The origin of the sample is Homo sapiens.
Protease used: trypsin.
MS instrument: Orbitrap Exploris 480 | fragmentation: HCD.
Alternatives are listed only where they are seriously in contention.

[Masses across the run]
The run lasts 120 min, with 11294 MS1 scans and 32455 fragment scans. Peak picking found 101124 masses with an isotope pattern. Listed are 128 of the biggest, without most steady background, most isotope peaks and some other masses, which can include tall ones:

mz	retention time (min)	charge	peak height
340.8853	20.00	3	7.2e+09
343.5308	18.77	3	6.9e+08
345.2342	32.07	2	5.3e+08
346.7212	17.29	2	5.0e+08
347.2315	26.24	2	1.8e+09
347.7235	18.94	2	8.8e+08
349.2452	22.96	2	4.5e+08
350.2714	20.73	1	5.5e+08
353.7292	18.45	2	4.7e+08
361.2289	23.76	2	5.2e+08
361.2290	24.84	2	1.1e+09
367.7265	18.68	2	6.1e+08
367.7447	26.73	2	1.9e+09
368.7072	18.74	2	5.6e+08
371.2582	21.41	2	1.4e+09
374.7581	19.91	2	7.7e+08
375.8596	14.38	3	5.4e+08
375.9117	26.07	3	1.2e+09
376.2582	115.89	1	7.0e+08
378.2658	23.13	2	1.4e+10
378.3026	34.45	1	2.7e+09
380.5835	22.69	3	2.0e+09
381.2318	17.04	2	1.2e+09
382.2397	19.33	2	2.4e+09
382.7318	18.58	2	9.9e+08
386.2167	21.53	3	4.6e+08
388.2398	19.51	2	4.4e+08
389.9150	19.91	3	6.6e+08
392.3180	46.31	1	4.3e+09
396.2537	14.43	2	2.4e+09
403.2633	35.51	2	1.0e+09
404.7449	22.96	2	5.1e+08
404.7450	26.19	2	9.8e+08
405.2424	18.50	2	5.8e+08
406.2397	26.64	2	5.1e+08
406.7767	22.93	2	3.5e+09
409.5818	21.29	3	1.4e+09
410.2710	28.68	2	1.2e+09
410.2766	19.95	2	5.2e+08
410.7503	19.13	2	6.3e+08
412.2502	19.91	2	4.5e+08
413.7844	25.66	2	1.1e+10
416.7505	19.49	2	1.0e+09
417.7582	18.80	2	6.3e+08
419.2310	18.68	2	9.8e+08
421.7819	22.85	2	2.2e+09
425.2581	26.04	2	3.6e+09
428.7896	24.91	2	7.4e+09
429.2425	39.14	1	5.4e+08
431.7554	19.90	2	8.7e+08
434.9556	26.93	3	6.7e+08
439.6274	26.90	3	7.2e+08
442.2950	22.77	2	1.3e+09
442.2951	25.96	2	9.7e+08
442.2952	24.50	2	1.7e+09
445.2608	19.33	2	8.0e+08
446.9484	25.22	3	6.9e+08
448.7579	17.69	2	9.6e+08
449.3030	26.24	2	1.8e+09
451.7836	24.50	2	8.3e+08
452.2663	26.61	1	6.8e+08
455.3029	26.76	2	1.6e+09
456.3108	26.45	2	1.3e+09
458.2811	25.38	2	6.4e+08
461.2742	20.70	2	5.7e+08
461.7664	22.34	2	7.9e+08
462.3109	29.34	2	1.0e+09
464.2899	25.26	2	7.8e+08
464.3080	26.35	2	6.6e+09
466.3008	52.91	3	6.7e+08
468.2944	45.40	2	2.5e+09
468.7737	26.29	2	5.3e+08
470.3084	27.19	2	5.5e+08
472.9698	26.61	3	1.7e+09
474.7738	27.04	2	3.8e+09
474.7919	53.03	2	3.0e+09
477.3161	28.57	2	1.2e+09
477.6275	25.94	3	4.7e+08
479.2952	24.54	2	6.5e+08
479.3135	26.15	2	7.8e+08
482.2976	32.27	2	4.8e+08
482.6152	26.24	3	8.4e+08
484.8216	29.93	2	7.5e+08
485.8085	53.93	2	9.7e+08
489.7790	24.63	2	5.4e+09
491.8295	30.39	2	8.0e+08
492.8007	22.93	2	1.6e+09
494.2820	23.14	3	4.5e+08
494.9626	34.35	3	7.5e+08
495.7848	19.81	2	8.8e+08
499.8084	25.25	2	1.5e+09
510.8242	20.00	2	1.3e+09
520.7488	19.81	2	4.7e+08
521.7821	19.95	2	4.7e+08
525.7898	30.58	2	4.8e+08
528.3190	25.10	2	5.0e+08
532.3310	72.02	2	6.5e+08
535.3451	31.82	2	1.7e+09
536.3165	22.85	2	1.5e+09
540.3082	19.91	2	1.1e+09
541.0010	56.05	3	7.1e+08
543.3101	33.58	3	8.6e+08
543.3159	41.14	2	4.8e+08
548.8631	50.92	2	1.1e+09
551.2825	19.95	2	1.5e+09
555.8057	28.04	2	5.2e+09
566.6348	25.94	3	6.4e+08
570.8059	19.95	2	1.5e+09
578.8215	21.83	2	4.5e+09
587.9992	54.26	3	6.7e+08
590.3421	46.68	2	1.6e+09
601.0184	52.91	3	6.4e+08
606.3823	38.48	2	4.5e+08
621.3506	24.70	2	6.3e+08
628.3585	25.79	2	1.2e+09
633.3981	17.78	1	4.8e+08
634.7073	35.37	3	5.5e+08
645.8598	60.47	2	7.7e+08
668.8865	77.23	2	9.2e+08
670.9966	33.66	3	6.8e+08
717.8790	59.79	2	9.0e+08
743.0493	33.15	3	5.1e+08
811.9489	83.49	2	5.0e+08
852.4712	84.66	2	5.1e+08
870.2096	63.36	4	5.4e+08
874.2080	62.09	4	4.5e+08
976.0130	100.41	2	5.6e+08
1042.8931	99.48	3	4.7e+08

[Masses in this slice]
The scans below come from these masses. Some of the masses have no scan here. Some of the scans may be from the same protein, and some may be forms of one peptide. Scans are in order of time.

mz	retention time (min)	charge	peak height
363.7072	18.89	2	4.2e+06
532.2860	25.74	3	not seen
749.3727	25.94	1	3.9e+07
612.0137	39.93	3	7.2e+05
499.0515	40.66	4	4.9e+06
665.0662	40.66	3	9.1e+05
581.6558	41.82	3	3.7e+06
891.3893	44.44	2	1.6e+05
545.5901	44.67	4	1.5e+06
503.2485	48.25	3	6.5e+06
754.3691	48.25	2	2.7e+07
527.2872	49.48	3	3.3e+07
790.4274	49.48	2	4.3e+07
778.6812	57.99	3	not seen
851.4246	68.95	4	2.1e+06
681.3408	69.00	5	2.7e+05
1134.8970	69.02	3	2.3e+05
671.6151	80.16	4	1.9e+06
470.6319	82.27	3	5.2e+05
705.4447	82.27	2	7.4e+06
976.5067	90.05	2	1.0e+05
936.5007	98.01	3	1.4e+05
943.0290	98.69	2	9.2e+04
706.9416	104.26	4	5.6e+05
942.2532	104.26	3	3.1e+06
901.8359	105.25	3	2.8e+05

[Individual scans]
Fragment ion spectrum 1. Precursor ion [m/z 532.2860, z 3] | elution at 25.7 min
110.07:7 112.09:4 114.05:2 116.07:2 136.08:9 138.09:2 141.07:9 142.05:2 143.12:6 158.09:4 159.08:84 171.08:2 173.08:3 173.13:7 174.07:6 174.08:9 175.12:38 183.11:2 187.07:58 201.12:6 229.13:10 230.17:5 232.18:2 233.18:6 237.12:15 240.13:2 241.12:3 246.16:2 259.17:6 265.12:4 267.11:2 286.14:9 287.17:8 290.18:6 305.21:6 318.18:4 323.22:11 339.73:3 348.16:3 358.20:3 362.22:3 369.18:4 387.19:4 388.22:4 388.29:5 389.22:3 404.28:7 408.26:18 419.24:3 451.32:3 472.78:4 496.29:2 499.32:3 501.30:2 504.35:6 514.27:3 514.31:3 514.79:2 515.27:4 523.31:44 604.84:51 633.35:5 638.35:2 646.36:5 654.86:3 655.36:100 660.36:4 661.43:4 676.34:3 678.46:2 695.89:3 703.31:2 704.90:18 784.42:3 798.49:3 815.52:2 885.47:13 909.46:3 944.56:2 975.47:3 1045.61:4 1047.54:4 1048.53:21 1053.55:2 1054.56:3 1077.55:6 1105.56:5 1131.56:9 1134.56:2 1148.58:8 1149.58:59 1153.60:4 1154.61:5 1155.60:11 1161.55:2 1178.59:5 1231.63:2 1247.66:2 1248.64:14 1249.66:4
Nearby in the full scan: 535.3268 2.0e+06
Annotated peaks:
| m/z | ion |
|---|---|
| 175.12 | y1 +R |
| 678.46 | y3 +AK[TMTpro] |
| 339.73 | y3^2 |
| 815.52 | y4 +H |
| 408.26 | y4^2 |
| 944.56 | y5 +E |
| 472.78 | y5^2 |
| 1045.61 | y6 +T |
| 523.31 | y6^2 |
| 604.84 | y7^2 +Y |
| 655.36 | y8^2 +T |
| 704.90 | y9^2 +V |
| 187.07 | b2 +DA |
| 286.14 | b3 +V |
| 387.19 | b4 +T |
| 158.09 | y1-17 |
| 661.43 | y3-17 |
| 798.49 | y4-17 |
| 514.31 | y6-18^2 |
| 514.79 | y6-17^2 |
| 646.36 | y8-18^2 |
| 695.89 | y9-18^2 |
| 369.18 | b4-18 |
| 159.08 | a2 |
| 173.13 | int. VT-28 |
| 183.11 | int. VT-18 |
| 201.12 | int. VT |
| 237.12 | int. TY-28 |
| 265.12 | int. TY |
| 267.11 | int. EH |
| 504.35 | int. AK[TMTpro] |
| 110.07 | immonium H |
| 112.09 | immonium R-17 |
| 136.08 | immonium Y |
| 305.21 | intact tag |
First choice: DAVTYTEHAK[TMTpro]R
Match confidence: confident
Protein: Histone H4 (H4C1, P62805)

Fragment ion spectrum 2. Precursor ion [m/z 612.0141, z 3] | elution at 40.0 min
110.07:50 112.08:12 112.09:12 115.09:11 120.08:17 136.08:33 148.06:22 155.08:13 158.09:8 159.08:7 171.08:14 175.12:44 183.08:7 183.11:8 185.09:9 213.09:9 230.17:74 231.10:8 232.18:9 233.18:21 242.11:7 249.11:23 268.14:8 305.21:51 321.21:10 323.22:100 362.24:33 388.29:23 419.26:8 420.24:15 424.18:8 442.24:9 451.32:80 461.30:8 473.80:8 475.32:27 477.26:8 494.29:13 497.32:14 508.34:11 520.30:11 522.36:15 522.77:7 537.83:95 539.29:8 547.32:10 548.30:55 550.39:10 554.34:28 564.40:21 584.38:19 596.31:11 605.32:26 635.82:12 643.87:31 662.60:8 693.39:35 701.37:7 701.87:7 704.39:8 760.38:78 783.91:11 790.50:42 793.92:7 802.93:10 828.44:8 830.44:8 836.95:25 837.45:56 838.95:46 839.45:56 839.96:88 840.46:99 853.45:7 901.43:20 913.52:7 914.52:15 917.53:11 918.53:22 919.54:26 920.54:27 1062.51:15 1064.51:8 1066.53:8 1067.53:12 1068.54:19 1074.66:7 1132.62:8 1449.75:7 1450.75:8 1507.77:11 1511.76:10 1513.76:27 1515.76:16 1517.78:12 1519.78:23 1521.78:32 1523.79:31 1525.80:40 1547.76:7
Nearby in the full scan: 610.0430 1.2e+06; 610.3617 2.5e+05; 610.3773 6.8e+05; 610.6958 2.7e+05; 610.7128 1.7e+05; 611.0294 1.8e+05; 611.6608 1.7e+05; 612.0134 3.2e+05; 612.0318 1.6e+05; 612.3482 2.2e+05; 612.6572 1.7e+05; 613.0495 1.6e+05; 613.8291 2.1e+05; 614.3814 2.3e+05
Annotated peaks:
| m/z | ion |
|---|---|
| 451.32 | y1 +K[TMTpro] |
| 564.40 | y2 +L |
| 790.50 | y4 +PE |
| 473.80 | y5^2 +R |
| 1074.66 | y6 +Q |
| 537.83 | y6^2 |
| 643.87 | y8^2 +PN[Deamidated] |
| 362.24 | b1 +[TMTpro]-G |
| 419.26 | b2 +G |
| 548.30 | b3 +E |
| 760.38 | b5 +PN[Deamidated] |
| 522.77 | b7^2 +QR |
| 635.82 | b9^2 +PE |
| 520.30 | a3 |
| 112.09 | immonium R-17 |
| 305.21 | intact tag |
First choice: [TMTpro]-GGEPN[Deamidated]QRPELK[TMTpro]
Match confidence: confident
Protein: Dystroglycan 1 (DAG1, Q14118)

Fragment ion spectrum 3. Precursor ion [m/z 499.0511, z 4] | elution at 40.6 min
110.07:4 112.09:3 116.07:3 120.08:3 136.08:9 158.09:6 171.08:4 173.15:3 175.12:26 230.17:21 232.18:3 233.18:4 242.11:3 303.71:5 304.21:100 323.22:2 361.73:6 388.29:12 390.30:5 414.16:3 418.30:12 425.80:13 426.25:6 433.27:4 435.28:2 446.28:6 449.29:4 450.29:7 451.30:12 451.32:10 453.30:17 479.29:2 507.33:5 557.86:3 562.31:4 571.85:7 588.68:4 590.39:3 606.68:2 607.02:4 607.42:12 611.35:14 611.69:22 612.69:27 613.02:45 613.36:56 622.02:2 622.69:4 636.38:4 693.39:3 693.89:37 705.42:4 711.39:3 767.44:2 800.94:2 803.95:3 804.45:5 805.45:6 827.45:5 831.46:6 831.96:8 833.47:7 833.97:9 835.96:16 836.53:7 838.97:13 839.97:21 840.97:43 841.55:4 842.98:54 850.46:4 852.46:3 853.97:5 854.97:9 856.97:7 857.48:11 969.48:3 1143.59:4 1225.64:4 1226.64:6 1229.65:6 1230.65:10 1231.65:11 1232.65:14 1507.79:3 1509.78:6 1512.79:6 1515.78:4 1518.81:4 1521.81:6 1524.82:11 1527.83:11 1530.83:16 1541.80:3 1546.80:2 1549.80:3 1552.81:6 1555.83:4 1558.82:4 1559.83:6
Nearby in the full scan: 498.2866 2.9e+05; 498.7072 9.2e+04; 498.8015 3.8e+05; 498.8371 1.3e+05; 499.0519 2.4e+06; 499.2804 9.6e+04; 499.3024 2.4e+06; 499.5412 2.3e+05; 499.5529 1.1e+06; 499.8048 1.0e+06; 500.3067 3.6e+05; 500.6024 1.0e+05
Annotated peaks:
| m/z | ion |
|---|---|
| 175.12 | y1 +R |
| 607.42 | y2 +K[TMTpro] |
| 304.21 | y2^2 |
| 361.73 | y3^2 +D |
| 426.25 | y4^2 +E |
| 1143.59 | y6 +YE |
| 418.30 | b1 +[TMTpro]-I |
| 425.80 | b2^2 +K[TMTpro] |
| 507.33 | b3^2 +Y |
| 571.85 | b4^2 +E |
| 636.38 | b5^2 +E |
| 693.89 | b6^2 +D |
| 158.09 | y1-17 |
| 590.39 | y2-17 |
| 705.42 | y3-17 |
| 390.30 | a1 |
| 112.09 | immonium R-17 |
| 136.08 | immonium Y |
First choice: [TMTpro]-IK[TMTpro]YEEDK[TMTpro]R
Match confidence: confident
Protein: Nexilin (NEXN, Q0ZGT2)

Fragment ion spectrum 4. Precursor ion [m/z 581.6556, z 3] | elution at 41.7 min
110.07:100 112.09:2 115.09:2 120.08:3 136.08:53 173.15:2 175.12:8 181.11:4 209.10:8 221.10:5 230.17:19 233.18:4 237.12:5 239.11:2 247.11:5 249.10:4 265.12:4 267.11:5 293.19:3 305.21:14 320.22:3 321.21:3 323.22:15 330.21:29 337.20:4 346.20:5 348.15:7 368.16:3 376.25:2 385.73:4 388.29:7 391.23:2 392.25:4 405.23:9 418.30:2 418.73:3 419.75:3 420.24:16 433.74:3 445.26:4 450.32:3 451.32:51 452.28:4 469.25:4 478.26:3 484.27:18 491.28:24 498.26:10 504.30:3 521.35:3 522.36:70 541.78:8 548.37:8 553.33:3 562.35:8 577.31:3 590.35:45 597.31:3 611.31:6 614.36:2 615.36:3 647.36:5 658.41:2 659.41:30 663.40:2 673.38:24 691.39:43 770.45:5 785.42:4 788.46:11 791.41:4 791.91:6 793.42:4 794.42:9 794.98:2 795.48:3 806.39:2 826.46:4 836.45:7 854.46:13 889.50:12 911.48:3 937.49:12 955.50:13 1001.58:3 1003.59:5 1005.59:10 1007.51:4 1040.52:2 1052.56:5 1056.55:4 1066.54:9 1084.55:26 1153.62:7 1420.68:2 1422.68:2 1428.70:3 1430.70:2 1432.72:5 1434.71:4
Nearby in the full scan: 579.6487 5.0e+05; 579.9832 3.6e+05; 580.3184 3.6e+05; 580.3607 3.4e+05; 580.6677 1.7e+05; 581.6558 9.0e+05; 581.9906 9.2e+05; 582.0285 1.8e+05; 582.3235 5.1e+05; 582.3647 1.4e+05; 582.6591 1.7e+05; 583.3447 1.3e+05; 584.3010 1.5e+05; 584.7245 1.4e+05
Annotated peaks:
| m/z | ion |
|---|---|
| 451.32 | y1 +K[TMTpro] |
| 522.36 | y2 +A |
| 659.41 | y3 +H |
| 330.21 | y3^2 |
| 788.46 | y4 +E |
| 889.50 | y5 +T |
| 445.26 | y5^2 |
| 1052.56 | y6 +Y |
| 1153.62 | y7 +T |
| 577.31 | y7^2 |
| 420.24 | b1 +[TMTpro]-D |
| 491.28 | b2 +A |
| 590.35 | b3 +V |
| 691.39 | b4 +T |
| 854.46 | b5 +Y |
| 955.50 | b6 +T |
| 1084.55 | b7 +E |
| 611.31 | b8^2 +H |
| 770.45 | y4-18 |
| 385.73 | y4-18^2 |
| 673.38 | b4-18 |
| 836.45 | b5-18 |
| 937.49 | b6-18 |
| 1066.54 | b7-18 |
| 392.25 | a1 |
| 562.35 | a3 |
| 663.40 | a4 |
| 826.46 | a5 |
| 1056.55 | a7 |
| 181.11 | int. HA-28 |
| 209.10 | int. HA |
| 237.12 | int. TY-28 |
| 239.11 | int. EH-28 |
| 247.11 | int. TY-18 |
| 249.10 | int. EH-18 |
| 265.12 | int. TY |
| 267.11 | int. EH |
| 368.16 | int. TEH |
| 110.07 | immonium H |
| 136.08 | immonium Y |
| 305.21 | intact tag |
First choice: [TMTpro]-DAVTYTEHAK[TMTpro]
Match confidence: confident
Protein: Histone H4 (H4C1, P62805)

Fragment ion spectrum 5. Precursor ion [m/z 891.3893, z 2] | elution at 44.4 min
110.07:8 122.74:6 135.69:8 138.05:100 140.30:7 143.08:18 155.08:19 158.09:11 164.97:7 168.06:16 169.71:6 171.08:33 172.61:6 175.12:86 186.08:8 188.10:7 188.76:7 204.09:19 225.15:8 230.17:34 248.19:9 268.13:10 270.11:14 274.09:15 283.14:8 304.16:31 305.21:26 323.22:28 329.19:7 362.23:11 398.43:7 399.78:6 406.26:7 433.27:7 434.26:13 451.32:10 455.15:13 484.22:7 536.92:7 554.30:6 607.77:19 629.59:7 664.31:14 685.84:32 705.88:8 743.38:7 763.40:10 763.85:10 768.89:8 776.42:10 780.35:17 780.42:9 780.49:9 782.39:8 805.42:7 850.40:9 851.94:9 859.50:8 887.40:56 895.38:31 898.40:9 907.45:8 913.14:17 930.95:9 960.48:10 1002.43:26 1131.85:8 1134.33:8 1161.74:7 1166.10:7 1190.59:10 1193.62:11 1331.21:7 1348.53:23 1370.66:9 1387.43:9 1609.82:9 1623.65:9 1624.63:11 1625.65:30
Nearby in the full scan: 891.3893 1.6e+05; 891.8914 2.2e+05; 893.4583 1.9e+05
Annotated peaks:
| m/z | ion |
|---|---|
| 175.12 | y1 +R |
| 304.16 | y2 +E |
| 455.15 | y3 +C[Trioxidation] |
| 887.40 | y6 +YRL |
| 1002.43 | y7 +D |
| 1348.53 | y10 +AC[Carbamidomethyl]D |
| 434.26 | b1 +[TMTpro]-E |
| 780.35 | b4 +AC[Carbamidomethyl]D |
| 895.38 | b5 +D |
| 607.77 | b7^2 +YR |
| 664.31 | b8^2 +L |
| 158.09 | y1-17 |
| 406.26 | a1 |
| 305.21 | intact tag |
First choice: [TMTpro]-EAC[Carbamidomethyl]DDYRLC[Trioxidation]ER
Match confidence: fairly confident
Protein: Matrix Gla protein (MGP, P08493)

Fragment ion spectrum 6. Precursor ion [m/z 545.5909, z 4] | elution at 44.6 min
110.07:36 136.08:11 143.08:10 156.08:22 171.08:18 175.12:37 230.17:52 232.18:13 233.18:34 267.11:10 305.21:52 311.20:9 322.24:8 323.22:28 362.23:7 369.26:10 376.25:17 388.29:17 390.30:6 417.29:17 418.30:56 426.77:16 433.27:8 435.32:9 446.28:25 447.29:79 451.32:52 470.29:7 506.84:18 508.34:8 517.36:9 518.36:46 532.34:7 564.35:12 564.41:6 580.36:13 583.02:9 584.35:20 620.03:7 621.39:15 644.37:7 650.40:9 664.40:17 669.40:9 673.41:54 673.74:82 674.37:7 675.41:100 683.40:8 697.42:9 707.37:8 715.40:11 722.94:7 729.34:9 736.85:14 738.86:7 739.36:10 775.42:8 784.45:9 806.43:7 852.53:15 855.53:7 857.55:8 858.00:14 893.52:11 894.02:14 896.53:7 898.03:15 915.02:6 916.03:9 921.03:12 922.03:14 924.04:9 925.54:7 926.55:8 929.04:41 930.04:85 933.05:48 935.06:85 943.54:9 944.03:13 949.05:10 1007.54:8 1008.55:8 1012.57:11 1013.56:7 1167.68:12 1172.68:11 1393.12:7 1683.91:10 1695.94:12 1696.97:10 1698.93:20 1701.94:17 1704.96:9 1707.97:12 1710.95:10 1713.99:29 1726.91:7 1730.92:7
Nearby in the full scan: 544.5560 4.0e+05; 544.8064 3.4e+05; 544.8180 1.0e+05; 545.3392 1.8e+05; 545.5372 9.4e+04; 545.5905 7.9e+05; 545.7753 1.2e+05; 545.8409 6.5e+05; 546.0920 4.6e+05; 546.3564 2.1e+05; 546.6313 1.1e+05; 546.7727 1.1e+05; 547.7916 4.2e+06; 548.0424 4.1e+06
Annotated peaks:
| m/z | ion |
|---|---|
| 451.32 | y1 +K[TMTpro] |
| 580.36 | y2 +E |
| 506.84 | y3^2 +K[TMTpro] |
| 564.35 | y4^2 +D |
| 664.40 | y6^2 +SL |
| 369.26 | b1^2 +[TMTpro]-K[TMTpro] |
| 852.53 | b2 +D |
| 426.77 | b2^2 |
| 470.29 | b3^2 +S |
| 1167.68 | b5 +LD |
| 584.35 | b5^2 |
| 305.21 | intact tag |
First choice: [TMTpro]-K[TMTpro]DSLDK[TMTpro]EK[TMTpro]
Match confidence: fairly confident
Protein: Ceruloplasmin (CP, P00450)

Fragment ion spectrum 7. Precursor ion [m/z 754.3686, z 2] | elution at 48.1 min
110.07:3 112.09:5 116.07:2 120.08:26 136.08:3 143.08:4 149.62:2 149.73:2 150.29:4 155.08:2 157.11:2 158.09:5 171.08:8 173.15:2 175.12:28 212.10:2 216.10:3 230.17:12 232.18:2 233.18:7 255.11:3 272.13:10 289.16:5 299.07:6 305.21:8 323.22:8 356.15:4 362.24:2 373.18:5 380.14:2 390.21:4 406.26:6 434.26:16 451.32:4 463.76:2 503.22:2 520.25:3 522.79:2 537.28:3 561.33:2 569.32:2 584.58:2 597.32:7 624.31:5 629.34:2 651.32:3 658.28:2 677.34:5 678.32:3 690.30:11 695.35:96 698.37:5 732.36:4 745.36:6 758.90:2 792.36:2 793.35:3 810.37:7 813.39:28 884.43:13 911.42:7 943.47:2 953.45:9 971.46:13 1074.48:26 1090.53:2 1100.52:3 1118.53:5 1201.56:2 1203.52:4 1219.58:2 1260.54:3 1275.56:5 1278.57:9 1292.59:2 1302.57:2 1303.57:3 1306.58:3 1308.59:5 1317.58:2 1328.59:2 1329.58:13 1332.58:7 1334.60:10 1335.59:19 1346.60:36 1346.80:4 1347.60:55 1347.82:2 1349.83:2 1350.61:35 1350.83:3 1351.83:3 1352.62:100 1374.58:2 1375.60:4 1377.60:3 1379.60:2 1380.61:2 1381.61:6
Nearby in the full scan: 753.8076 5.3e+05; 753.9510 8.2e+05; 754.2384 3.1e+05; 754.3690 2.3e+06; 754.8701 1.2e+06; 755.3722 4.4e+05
Annotated peaks:
| m/z | ion |
|---|---|
| 175.12 | y1 +R |
| 289.16 | y2 +N |
| 390.21 | y3 +T |
| 537.28 | y4 +F |
| 624.31 | y5 +S |
| 695.35 | y6 +A |
| 810.37 | y7 +D |
| 911.42 | y8 +T |
| 1074.48 | y9 +Y |
| 434.26 | b1 +[TMTpro]-E |
| 597.32 | b2 +Y |
| 698.37 | b3 +T |
| 813.39 | b4 +D |
| 884.43 | b5 +A |
| 971.46 | b6 +S |
| 1118.53 | b7 +F |
| 1219.58 | b8 +T |
| 157.11 | y1-18 |
| 158.09 | y1-17 |
| 272.13 | y2-17 |
| 373.18 | y3-17 |
| 520.25 | y4-17 |
| 677.34 | y6-18 |
| 678.32 | y6-17 |
| 792.36 | y7-18 |
| 793.35 | y7-17 |
| 953.45 | b6-18 |
| 1100.52 | b7-18 |
| 1201.56 | b8-18 |
| 406.26 | a1 |
| 569.32 | a2 |
| 943.47 | a6 |
| 1090.53 | a7 |
| 745.36 | precursor-18^2 |
| 216.10 | int. TN |
| 380.14 | int. YTD |
| 112.09 | immonium R-17 |
| 120.08 | immonium F |
| 136.08 | immonium Y |
| 305.21 | intact tag |
First choice: [TMTpro]-EYTDASFTNR
Match confidence: confident
Protein: Ceruloplasmin (CP, P00450)

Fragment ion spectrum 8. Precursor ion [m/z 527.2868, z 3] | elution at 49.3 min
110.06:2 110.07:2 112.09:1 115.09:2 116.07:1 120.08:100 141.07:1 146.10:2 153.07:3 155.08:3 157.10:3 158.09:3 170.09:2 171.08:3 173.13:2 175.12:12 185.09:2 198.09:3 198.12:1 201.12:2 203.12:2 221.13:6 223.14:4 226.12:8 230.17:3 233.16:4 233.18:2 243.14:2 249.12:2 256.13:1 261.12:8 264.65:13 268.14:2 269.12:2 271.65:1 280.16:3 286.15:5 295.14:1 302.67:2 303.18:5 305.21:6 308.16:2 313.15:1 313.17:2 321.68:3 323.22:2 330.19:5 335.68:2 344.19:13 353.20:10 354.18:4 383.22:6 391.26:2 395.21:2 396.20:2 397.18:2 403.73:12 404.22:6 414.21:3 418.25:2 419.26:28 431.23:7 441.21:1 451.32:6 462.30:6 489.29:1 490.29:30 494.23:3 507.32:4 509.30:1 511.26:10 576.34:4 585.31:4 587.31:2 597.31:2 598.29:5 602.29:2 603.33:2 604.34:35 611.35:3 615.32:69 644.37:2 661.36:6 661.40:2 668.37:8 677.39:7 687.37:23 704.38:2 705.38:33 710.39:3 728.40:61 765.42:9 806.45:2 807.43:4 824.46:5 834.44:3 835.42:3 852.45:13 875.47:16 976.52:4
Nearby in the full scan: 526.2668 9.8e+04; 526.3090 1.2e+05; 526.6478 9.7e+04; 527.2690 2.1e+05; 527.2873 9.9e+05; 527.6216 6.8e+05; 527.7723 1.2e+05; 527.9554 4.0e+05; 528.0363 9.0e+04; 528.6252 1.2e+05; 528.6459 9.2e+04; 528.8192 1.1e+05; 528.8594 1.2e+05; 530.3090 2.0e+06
Annotated peaks:
| m/z | ion |
|---|---|
| 175.12 | y1 +R |
| 303.18 | y2 +Q |
| 431.23 | y3 +Q |
| 264.65 | y4^2 +P |
| 615.32 | y5 +S |
| 308.16 | y5^2 |
| 728.40 | y6 +I |
| 875.47 | y7 +F |
| 976.52 | y8 +T |
| 419.26 | b1 +[TMTpro]-N |
| 490.29 | b2 +A |
| 604.34 | b3 +N |
| 705.38 | b4 +T |
| 852.45 | b5 +F |
| 158.09 | y1-17 |
| 286.15 | y2-17 |
| 414.21 | y3-17 |
| 511.26 | y4-17 |
| 256.13 | y4-17^2 |
| 597.31 | y5-18 |
| 598.29 | y5-17 |
| 710.39 | y6-18 |
| 587.31 | b3-17 |
| 687.37 | b4-18 |
| 834.44 | b5-18 |
| 835.42 | b5-17 |
| 391.26 | a1 |
| 462.30 | a2 |
| 576.34 | a3 |
| 677.39 | a4 |
| 824.46 | a5 |
| 157.10 | int. SP-28 |
| 173.13 | int. IS-28 |
| 185.09 | int. SP |
| 198.12 | int. PQ-28 |
| 201.12 | int. IS |
| 221.13 | int. TF-28 |
| 226.12 | int. PQ |
| 249.12 | int. TF |
| 295.14 | int. SPQ-18 |
| 313.15 | int. SPQ |
| 354.18 | int. PQQ |
| 441.21 | int. SPQQ |
| 112.09 | immonium R-17 |
| 120.08 | immonium F |
| 305.21 | intact tag |
First choice: [TMTpro]-NANTFISPQQR
Match confidence: confident
Protein: Matrix Gla protein (MGP, P08493)

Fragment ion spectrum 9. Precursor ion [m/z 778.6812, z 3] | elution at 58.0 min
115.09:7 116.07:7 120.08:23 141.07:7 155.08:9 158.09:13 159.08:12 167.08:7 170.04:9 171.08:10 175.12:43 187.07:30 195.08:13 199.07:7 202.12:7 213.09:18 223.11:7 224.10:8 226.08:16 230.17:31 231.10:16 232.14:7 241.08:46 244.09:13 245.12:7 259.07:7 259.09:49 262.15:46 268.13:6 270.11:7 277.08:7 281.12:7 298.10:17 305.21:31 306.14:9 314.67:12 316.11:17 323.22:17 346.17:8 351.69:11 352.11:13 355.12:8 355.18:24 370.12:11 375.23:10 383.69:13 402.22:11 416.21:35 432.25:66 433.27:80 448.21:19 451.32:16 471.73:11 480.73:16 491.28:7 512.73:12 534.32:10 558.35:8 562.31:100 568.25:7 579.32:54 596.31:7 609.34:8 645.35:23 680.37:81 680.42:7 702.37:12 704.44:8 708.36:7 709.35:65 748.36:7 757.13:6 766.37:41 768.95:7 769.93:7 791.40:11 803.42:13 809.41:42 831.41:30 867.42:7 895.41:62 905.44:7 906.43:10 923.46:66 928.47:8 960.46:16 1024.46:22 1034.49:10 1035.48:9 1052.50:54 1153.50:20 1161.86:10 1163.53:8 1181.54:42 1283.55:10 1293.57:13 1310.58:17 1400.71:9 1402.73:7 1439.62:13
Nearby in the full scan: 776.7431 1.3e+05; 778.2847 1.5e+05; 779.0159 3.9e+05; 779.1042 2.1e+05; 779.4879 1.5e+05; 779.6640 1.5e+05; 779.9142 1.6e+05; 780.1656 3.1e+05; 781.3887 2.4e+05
Annotated peaks:
| m/z | ion |
|---|---|
| 175.12 | y1 +R |
| 262.15 | y2 +S |
| 375.23 | y3 +L |
| 432.25 | y4 +G |
| 579.32 | y5 +F |
| 680.37 | y6 +T |
| 809.41 | y7 +E |
| 923.46 | y8 +N |
| 1052.50 | y9 +E |
| 1181.54 | y10 +E |
| 1310.58 | y11 +E |
| 1439.62 | y12 +E |
| 433.27 | b1 +[TMTpro]-Q |
| 562.31 | b2 +E |
| 709.35 | b3 +M[Oxidation] |
| 766.37 | b4 +G |
| 895.41 | b5 +E |
| 1024.46 | b6 +E |
| 1153.50 | b7 +E |
| 158.09 | y1-17 |
| 245.12 | y2-17 |
| 791.40 | y7-18 |
| 905.44 | y8-18 |
| 906.43 | y8-17 |
| 1034.49 | y9-18 |
| 1035.48 | y9-17 |
| 1163.53 | y10-18 |
| 645.35 | b3-64 |
| 702.37 | b4-64 |
| 748.36 | b4-18 |
| 831.41 | b5-64 |
| 960.46 | b6-64 |
| 534.32 | a2 |
| 867.42 | a5 |
| 159.08 | int. GE-28 |
| 187.07 | int. GE |
| 213.09 | int. ET-18 |
| 226.08 | int. EN-18 |
| 231.10 | int. ET |
| 241.08 | int. EE-18 |
| 244.09 | int. EN |
| 259.07 | int. EM[Oxidation]-18 |
| 259.09 | int. EE |
| 277.08 | int. EM[Oxidation] |
| 298.10 | int. GEE-18 |
| 306.14 | int. TFG |
| 316.11 | int. GEE |
| 120.08 | immonium F |
| 305.21 | intact tag |
First choice: [TMTpro]-QEM[Oxidation]GEEEEENETFGLSR
Match confidence: confident
Protein: Nexilin (NEXN, Q0ZGT2)

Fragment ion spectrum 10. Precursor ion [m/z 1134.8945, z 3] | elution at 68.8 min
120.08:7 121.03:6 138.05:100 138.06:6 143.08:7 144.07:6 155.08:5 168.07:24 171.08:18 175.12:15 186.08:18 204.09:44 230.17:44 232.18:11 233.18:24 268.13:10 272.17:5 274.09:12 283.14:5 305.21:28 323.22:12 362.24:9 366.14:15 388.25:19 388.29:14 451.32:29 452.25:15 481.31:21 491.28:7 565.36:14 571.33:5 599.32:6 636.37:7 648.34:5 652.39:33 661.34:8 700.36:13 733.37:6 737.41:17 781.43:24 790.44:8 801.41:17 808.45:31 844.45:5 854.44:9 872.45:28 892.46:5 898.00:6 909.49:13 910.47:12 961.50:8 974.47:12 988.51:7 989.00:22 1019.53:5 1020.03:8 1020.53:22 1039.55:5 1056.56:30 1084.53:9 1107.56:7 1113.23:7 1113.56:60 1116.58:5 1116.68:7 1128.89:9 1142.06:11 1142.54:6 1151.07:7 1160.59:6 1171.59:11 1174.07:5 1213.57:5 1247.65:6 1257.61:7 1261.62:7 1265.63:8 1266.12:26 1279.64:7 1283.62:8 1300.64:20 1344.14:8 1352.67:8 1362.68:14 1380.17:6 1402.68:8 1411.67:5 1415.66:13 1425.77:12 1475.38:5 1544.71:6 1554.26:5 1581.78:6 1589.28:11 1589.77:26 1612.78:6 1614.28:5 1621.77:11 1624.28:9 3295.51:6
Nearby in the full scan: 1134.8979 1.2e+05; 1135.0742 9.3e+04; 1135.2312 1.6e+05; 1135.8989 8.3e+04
Annotated peaks:
| m/z | ion |
|---|---|
| 451.32 | y1 +K[TMTpro] |
| 565.36 | y2 +N |
| 652.39 | y3 +S |
| 781.43 | y4 +E |
| 909.49 | y5 +Q |
| 1056.56 | y6 +F |
| 1171.59 | y7 +D |
| 1300.64 | y8 +E |
| 1415.66 | y9 +D |
| 1544.71 | y10 +E |
| 989.00 | y11^2 +K[TMTpro] |
| 1266.12 | y16^2 |
| 1402.68 | y19^2 +TTA |
| 452.25 | b1 +[TMTpro]-M[Oxidation] |
| 599.32 | b2 +F |
| 700.36 | b3 +T |
| 801.41 | b4 +T |
| 872.45 | b5 +A |
| 1084.53 | b7 +PD |
| 1174.07 | b15^2 |
| 892.46 | y5-17 |
| 1151.07 | y14-18^2 |
| 1257.61 | y16-17^2 |
| 636.37 | b3-64 |
| 737.41 | b4-64 |
| 808.45 | b5-64 |
| 854.44 | b5-18 |
| 1020.53 | b7-64 |
| 1247.65 | b9-64 |
| 1362.68 | b10-64 |
| 571.33 | a2 |
| 844.45 | a5 |
| 1113.56 | precursor-64^3 |
| 1128.89 | precursor-18^3 |
| 120.08 | immonium F |
| 305.21 | intact tag |
First choice: [TMTpro]-M[Oxidation]FTTAPDQVDK[TMTpro]EDEDFQESNK[TMTpro]
Match confidence: confident
Protein: Ceruloplasmin (CP, P00450)

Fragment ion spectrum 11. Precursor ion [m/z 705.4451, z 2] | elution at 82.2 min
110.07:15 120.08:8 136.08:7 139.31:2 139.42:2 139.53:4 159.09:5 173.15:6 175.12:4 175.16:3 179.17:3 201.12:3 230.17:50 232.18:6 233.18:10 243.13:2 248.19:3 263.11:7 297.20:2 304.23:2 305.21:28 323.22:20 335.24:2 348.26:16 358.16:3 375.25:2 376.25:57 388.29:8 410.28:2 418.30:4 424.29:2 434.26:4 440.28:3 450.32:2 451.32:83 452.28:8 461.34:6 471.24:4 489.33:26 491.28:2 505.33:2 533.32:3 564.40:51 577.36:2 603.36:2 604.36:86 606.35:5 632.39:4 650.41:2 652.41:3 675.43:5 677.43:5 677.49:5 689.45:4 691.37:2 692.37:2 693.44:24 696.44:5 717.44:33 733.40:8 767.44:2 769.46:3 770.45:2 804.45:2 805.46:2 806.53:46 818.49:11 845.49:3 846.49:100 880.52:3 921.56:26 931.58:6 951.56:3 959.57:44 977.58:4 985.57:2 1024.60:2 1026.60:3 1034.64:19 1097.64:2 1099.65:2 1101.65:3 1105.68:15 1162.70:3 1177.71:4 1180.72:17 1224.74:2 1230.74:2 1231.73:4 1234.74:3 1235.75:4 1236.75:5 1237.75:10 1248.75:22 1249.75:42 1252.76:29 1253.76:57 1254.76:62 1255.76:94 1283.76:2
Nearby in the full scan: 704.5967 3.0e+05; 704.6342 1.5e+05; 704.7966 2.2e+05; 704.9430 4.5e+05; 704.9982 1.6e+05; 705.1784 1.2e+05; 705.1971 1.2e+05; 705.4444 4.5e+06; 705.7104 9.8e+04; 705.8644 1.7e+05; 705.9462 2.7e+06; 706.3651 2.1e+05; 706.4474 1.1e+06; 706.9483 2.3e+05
Annotated peaks:
| m/z | ion |
|---|---|
| 451.32 | y1 +K[TMTpro] |
| 564.40 | y2 +I |
| 693.44 | y3 +E |
| 806.53 | y4 +L |
| 921.56 | y5 +D |
| 1034.64 | y6 +I |
| 376.25 | b1 +[TMTpro]-A |
| 489.33 | b2 +I |
| 604.36 | b3 +D |
| 717.44 | b4 +L |
| 846.49 | b5 +E |
| 959.57 | b6 +I |
| 675.43 | y3-18 |
| 348.26 | a1 |
| 461.34 | a2 |
| 689.45 | a4 |
| 818.49 | a5 |
| 931.58 | a6 |
| 696.44 | precursor-18^2 |
| 243.13 | int. LE |
| 358.16 | int. DLE |
| 471.24 | int. IDLE |
| 305.21 | intact tag |
First choice: [TMTpro]-AIDLEIK[TMTpro]
Match confidence: fairly confident
Protein: Nexilin (NEXN, Q0ZGT2)

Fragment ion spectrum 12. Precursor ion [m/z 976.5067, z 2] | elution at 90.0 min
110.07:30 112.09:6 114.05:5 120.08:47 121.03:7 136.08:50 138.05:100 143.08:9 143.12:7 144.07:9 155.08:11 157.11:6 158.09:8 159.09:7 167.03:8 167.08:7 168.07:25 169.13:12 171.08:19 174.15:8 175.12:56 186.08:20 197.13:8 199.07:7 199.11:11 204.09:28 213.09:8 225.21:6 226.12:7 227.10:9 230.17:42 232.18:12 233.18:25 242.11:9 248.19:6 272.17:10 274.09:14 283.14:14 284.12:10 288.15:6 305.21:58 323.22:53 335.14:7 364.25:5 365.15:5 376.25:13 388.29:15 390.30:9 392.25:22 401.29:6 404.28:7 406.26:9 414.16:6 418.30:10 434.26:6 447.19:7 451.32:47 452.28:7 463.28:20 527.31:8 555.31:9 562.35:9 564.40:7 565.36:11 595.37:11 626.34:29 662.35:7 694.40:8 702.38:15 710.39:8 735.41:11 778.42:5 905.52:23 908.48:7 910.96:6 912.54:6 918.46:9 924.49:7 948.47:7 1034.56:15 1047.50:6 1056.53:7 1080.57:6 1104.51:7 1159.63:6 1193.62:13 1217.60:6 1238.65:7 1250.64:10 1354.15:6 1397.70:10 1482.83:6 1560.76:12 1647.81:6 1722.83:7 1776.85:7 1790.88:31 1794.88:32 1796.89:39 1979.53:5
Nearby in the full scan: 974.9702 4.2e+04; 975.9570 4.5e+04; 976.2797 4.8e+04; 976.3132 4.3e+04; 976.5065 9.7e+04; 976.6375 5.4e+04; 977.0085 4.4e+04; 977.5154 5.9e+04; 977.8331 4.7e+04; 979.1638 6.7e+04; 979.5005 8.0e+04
Annotated peaks:
| m/z | ion |
|---|---|
| 175.12 | y1 +R |
| 401.29 | y3 +II |
| 735.41 | y6 +GYN |
| 905.52 | y8 +GI |
| 1034.56 | y9 +E |
| 1250.64 | y11 +SE |
| 1397.70 | y12 +F |
| 1560.76 | y13 +Y |
| 392.25 | b1 +[TMTpro]-S |
| 555.31 | b2 +Y |
| 702.38 | b3 +F |
| 918.46 | b5 +SE |
| 1047.50 | b6 +E |
| 1104.51 | b7 +G |
| 1217.60 | b8 +I |
| 157.11 | y1-18 |
| 158.09 | y1-17 |
| 364.25 | a1 |
| 527.31 | a2 |
| 335.14 | int. GYN |
| 112.09 | immonium R-17 |
| 120.08 | immonium F |
| 136.08 | immonium Y |
| 305.21 | intact tag |
First choice: [TMTpro]-SYFSEEGIGYNIIR
Match confidence: confident
Protein: Lysosomal acid glucosylceramidase (GBA1, P04062)

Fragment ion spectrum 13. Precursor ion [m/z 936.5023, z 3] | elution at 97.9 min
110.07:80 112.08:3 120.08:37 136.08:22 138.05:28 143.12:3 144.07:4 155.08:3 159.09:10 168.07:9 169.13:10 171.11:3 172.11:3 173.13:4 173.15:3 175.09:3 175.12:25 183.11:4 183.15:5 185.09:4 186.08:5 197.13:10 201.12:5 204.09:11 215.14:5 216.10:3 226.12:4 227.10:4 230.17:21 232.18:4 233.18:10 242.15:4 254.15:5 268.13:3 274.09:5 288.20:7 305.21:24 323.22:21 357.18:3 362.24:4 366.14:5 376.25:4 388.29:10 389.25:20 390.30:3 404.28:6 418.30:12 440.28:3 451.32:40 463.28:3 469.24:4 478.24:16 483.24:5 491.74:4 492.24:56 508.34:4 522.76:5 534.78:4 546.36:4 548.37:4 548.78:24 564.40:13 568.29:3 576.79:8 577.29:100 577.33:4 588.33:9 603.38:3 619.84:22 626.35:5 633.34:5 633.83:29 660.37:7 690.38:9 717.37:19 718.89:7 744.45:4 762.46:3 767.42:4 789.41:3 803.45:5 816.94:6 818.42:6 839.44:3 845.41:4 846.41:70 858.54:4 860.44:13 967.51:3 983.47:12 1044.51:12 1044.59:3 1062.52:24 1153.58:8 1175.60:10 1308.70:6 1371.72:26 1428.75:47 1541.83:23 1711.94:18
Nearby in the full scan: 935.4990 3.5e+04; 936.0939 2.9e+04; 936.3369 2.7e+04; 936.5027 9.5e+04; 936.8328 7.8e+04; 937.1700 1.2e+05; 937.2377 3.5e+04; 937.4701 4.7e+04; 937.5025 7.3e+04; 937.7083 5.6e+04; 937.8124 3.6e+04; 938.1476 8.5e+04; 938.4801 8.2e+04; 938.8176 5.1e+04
Annotated peaks:
| m/z | ion |
|---|---|
| 175.12 | y1 +R |
| 288.20 | y2 +I |
| 389.25 | y3 +T |
| 660.37 | y6 +VGD |
| 789.41 | y7 +E |
| 860.44 | y8 +A |
| 1062.52 | y9 +W[Oxidation] |
| 1175.60 | y10 +I |
| 1371.72 | y12 +PV |
| 1428.75 | y13 +G |
| 1541.83 | y14 +L |
| 1711.94 | y16 +GI |
| 362.24 | b1 +[TMTpro]-G |
| 588.33 | b3 +PE |
| 717.37 | b4 +E |
| 846.41 | b5 +E |
| 983.47 | b6 +H |
| 492.24 | b6^2 |
| 548.78 | b7^2 +L |
| 1153.58 | b8 +G |
| 577.29 | b8^2 |
| 633.83 | b9^2 +I |
| 690.38 | b10^2 +L |
| 718.89 | b11^2 +G |
| 767.42 | b12^2 +P |
| 816.94 | b13^2 +V |
| 1044.51 | y9-18 |
| 522.76 | y9-18^2 |
| 483.24 | b6-18^2 |
| 568.29 | b8-18^2 |
| 818.42 | a5 |
| 143.12 | int. LG-28 |
| 155.08 | int. GP |
| 169.13 | int. PV-28 |
| 171.11 | int. LG |
| 197.13 | int. PV |
| 215.14 | int. TI |
| 227.10 | int. PE |
| 254.15 | int. GPV |
| 357.18 | int. AEVG |
| 110.07 | immonium H |
| 159.09 | immonium W |
| 305.21 | intact tag |
First choice: [TMTpro]-GPEEEHLGILGPVIW[Oxidation]AEVGDTIR
Match confidence: fairly confident
Protein: Ceruloplasmin (CP, P00450)

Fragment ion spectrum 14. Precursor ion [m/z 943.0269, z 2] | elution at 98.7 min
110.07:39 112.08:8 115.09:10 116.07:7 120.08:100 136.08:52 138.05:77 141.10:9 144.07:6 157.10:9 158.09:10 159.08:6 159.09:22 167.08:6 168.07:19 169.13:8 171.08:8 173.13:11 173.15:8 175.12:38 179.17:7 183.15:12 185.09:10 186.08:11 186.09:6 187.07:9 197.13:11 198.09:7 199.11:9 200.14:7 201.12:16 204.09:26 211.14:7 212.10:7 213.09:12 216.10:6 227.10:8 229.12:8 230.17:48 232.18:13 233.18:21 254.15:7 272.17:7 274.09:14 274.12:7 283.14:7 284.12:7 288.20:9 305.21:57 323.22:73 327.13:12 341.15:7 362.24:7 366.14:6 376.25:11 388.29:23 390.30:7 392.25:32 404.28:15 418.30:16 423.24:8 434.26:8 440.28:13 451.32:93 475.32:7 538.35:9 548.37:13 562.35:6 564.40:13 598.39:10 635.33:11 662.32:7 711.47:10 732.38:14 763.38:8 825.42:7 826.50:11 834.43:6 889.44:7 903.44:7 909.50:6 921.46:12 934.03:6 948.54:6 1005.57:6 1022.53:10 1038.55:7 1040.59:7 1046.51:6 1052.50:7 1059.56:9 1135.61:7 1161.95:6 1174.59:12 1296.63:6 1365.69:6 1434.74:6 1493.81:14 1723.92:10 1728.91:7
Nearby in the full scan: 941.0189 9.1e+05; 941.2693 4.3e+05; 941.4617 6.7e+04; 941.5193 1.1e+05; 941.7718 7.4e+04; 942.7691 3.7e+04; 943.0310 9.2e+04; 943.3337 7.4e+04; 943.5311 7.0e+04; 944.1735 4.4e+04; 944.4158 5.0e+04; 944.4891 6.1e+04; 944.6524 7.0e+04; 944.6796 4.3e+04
Annotated peaks:
| m/z | ion |
|---|---|
| 451.32 | y1 +K[TMTpro] |
| 598.39 | y2 +F |
| 711.47 | y3 +L |
| 826.50 | y4 +D |
| 1040.59 | y6 +VD |
| 1493.81 | y10 |
| 392.25 | b1 +[TMTpro]-S |
| 732.38 | b4 +PNE |
| 1059.56 | b7 +LVD |
| 1174.59 | b8 +D |
| 1434.74 | b10 +LF |
| 934.03 | precursor-18^2 |
| 341.15 | int. PNE |
| 120.08 | immonium F |
| 305.21 | intact tag |
First choice: [TMTpro]-SPNELVDDLFK[TMTpro]
Match confidence: leaning
Protein: NSFL1 cofactor p47 (NSFL1C, Q9UNZ2), if the peptide is right

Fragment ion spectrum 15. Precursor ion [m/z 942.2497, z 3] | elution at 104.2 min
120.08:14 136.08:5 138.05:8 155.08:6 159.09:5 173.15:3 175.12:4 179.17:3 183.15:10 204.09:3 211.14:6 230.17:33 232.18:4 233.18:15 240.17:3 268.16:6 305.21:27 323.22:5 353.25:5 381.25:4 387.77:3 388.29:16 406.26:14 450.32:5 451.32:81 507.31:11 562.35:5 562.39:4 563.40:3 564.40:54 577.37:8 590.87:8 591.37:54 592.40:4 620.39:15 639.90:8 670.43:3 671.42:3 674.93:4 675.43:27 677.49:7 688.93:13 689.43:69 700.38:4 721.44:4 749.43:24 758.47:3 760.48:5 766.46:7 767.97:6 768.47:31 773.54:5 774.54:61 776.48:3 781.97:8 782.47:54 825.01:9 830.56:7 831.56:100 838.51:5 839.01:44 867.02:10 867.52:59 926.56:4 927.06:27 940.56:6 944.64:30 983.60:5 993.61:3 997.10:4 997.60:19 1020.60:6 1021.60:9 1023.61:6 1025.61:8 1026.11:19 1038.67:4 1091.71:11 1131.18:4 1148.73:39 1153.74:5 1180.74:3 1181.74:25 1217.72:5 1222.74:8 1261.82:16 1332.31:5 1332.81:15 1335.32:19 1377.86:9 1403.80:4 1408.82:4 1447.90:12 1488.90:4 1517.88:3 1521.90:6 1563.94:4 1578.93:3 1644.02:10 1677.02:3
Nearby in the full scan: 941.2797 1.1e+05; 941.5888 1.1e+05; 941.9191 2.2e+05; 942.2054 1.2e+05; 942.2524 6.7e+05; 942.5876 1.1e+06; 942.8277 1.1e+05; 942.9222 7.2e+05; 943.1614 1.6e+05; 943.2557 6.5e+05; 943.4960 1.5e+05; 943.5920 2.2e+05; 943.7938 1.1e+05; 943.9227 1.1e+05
Annotated peaks:
| m/z | ion |
|---|---|
| 451.32 | y1 +K[TMTpro] |
| 564.40 | y2 +I |
| 677.49 | y3 +I |
| 774.54 | y4 +P |
| 387.77 | y4^2 |
| 831.56 | y5 +G |
| 944.64 | y6 +L |
| 1091.71 | y7 +F |
| 1148.73 | y8 +G |
| 1261.82 | y9 +L |
| 1447.90 | y10 +W |
| 1644.02 | y12 +PV |
| 1038.67 | y13^2 +K[TMTpro] |
| 406.26 | b1 +[TMTpro]-T |
| 507.31 | b2 +T |
| 620.39 | b3 +I |
| 749.43 | b4 +E |
| 1181.74 | b5 +K[TMTpro] |
| 591.37 | b5^2 |
| 639.90 | b6^2 +P |
| 1377.86 | b7 +V |
| 689.43 | b7^2 |
| 1563.94 | b8 +W |
| 782.47 | b8^2 |
| 1677.02 | b9 +L |
| 839.01 | b9^2 |
| 867.52 | b10^2 +G |
| 997.60 | b12^2 +FL |
| 1026.11 | b13^2 +G |
| 1131.18 | b15^2 +PI |
| 592.40 | a3 |
| 721.44 | a4 |
| 1153.74 | a5 |
| 155.08 | int. GP |
| 183.15 | int. PI-28 |
| 211.14 | int. PI |
| 268.16 | int. LGP |
| 381.25 | int. LGPI |
| 562.35 | int. EK[TMTpro] |
| 675.43 | int. IEK[TMTpro] |
| 700.38 | int. PVWLGF |
| 758.47 | int. EK[TMTpro]PV |
| 776.48 | int. TIEK[TMTpro] |
| 120.08 | immonium F |
| 159.09 | immonium W |
| 305.21 | intact tag |
First choice: [TMTpro]-TTIEK[TMTpro]PVWLGFLGPIIK[TMTpro]
Match confidence: confident
Protein: Ceruloplasmin (CP, P00450)

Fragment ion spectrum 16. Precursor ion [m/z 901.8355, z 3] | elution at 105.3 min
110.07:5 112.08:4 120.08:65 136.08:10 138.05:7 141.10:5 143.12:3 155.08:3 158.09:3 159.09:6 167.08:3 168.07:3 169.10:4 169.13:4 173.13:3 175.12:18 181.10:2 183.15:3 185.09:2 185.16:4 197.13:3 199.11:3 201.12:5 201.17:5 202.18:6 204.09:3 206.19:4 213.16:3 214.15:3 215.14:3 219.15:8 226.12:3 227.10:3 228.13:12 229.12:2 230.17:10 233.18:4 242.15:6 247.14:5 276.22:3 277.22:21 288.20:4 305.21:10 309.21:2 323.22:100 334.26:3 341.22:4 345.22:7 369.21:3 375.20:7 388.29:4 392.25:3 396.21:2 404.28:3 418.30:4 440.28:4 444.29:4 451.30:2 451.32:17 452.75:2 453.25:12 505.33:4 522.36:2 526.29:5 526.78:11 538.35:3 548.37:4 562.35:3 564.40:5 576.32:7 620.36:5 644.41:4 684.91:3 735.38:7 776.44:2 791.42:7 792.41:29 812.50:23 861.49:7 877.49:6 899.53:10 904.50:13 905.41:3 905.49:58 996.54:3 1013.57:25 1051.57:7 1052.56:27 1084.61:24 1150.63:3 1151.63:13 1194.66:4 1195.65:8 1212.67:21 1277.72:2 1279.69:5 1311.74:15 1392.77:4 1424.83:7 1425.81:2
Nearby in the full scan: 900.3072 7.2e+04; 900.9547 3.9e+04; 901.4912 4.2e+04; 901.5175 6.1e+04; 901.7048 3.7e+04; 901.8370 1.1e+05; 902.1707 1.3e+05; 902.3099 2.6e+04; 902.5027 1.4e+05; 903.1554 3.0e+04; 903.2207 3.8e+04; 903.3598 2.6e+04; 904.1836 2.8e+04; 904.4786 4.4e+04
Annotated peaks:
| m/z | ion |
|---|---|
| 175.12 | y1 +R |
| 288.20 | y2 +L |
| 345.22 | y3 +G |
| 444.29 | y4 +V |
| 644.41 | y6 +SL |
| 812.50 | y8 +PA |
| 899.53 | y9 +S |
| 1013.57 | y10 +N |
| 1084.61 | y11 +A |
| 1212.67 | y12 +Q |
| 1311.74 | y13 +V |
| 1424.83 | y14 +L |
| 392.25 | b1 +[TMTpro]-S |
| 505.33 | b2 +I |
| 620.36 | b3 +D |
| 735.38 | b4 +N[Deamidated] |
| 792.41 | b5 +G |
| 905.49 | b6 +I |
| 1052.56 | b7 +F |
| 1151.63 | b8 +V |
| 1279.69 | b9 +Q |
| 1392.77 | b10 +L |
| 158.09 | y1-17 |
| 996.54 | y10-17 |
| 1194.66 | y12-18 |
| 1195.65 | y12-17 |
| 877.49 | a6 |
| 141.10 | int. PA-28 |
| 167.08 | int. SP-18 |
| 169.10 | int. PA |
| 173.13 | int. SL-28 |
| 185.09 | int. SP |
| 185.16 | int. LV-28 |
| 201.12 | int. SL |
| 213.16 | int. LV |
| 214.15 | int. QL-28 |
| 219.15 | int. FV-28 |
| 228.13 | int. VQ |
| 229.12 | int. ID |
| 242.15 | int. QL |
| 247.14 | int. FV |
| 341.22 | int. VQL |
| 369.21 | int. PASL |
| 375.20 | int. FVQ |
| 440.28 | int. VQLV |
| 120.08 | immonium F |
| 305.21 | intact tag |
First choice: [TMTpro]-SIDN[Deamidated]GIFVQLVQANSPASLVGLR
Match confidence: confident
Protein: Syntenin-1 (SDCBP, O00560)

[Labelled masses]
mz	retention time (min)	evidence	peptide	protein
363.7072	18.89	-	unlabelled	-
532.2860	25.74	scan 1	DAVTYTEHAK[TMTpro]R	H4C1
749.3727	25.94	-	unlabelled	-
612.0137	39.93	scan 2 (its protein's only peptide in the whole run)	[TMTpro]-GGEPN[Deamidated]QRPELK[TMTpro]	DAG1 (rests on one peptide)
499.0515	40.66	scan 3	[TMTpro]-IK[TMTpro]YEEDK[TMTpro]R	NEXN
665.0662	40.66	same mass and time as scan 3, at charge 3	[TMTpro]-IK[TMTpro]YEEDK[TMTpro]R	NEXN
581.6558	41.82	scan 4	[TMTpro]-DAVTYTEHAK[TMTpro]	H4C1
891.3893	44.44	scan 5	[TMTpro]-EAC[Carbamidomethyl]DDYRLC[Trioxidation]ER	MGP
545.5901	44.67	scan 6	[TMTpro]-K[TMTpro]DSLDK[TMTpro]EK[TMTpro]	CP
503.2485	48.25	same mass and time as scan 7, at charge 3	[TMTpro]-EYTDASFTNR	CP
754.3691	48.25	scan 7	[TMTpro]-EYTDASFTNR	CP
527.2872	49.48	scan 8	[TMTpro]-NANTFISPQQR	MGP
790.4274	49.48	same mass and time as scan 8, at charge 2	[TMTpro]-NANTFISPQQR	MGP
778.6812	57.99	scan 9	[TMTpro]-QEM[Oxidation]GEEEEENETFGLSR	NEXN
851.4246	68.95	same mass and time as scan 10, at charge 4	[TMTpro]-M[Oxidation]FTTAPDQVDK[TMTpro]EDEDFQESNK[TMTpro]	CP
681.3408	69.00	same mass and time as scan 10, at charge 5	[TMTpro]-M[Oxidation]FTTAPDQVDK[TMTpro]EDEDFQESNK[TMTpro]	CP
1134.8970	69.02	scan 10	[TMTpro]-M[Oxidation]FTTAPDQVDK[TMTpro]EDEDFQESNK[TMTpro]	CP
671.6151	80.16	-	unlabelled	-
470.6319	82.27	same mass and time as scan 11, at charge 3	[TMTpro]-AIDLEIK[TMTpro]	NEXN
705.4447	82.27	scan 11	[TMTpro]-AIDLEIK[TMTpro]	NEXN
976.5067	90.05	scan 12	[TMTpro]-SYFSEEGIGYNIIR	GBA1
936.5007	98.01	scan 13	[TMTpro]-GPEEEHLGILGPVIW[Oxidation]AEVGDTIR	CP
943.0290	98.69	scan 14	[TMTpro]-SPNELVDDLFK[TMTpro] (uncertain)	NSFL1C, if the peptide is right
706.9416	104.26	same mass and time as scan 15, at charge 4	[TMTpro]-TTIEK[TMTpro]PVWLGFLGPIIK[TMTpro]	CP
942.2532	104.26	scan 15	[TMTpro]-TTIEK[TMTpro]PVWLGFLGPIIK[TMTpro]	CP
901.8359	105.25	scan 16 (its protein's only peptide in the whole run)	[TMTpro]-SIDN[Deamidated]GIFVQLVQANSPASLVGLR	SDCBP (rests on one peptide)

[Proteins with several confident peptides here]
- Scans 1 and 4: 2 peptides of Histone H4 (H4C1, P62805). These scans cover residues 69-79 of its 103 residues.
- Scans 3, 9 and 11: 3 peptides of Nexilin (NEXN, Q0ZGT2). These scans cover residues 202-209, 413-429 and 476-482 of its 675 residues.
- Scans 5 and 8: 2 peptides of Matrix Gla protein (MGP, P08493). These scans cover residues 39-49 and 71-81 of its 103 residues.
- Scans 6, 7, 10, 13 and 15: 5 peptides of Ceruloplasmin (CP, P00450). These scans cover residues 82-98, 202-209, 427-436, 440-462 and 599-619 of its 1065 residues.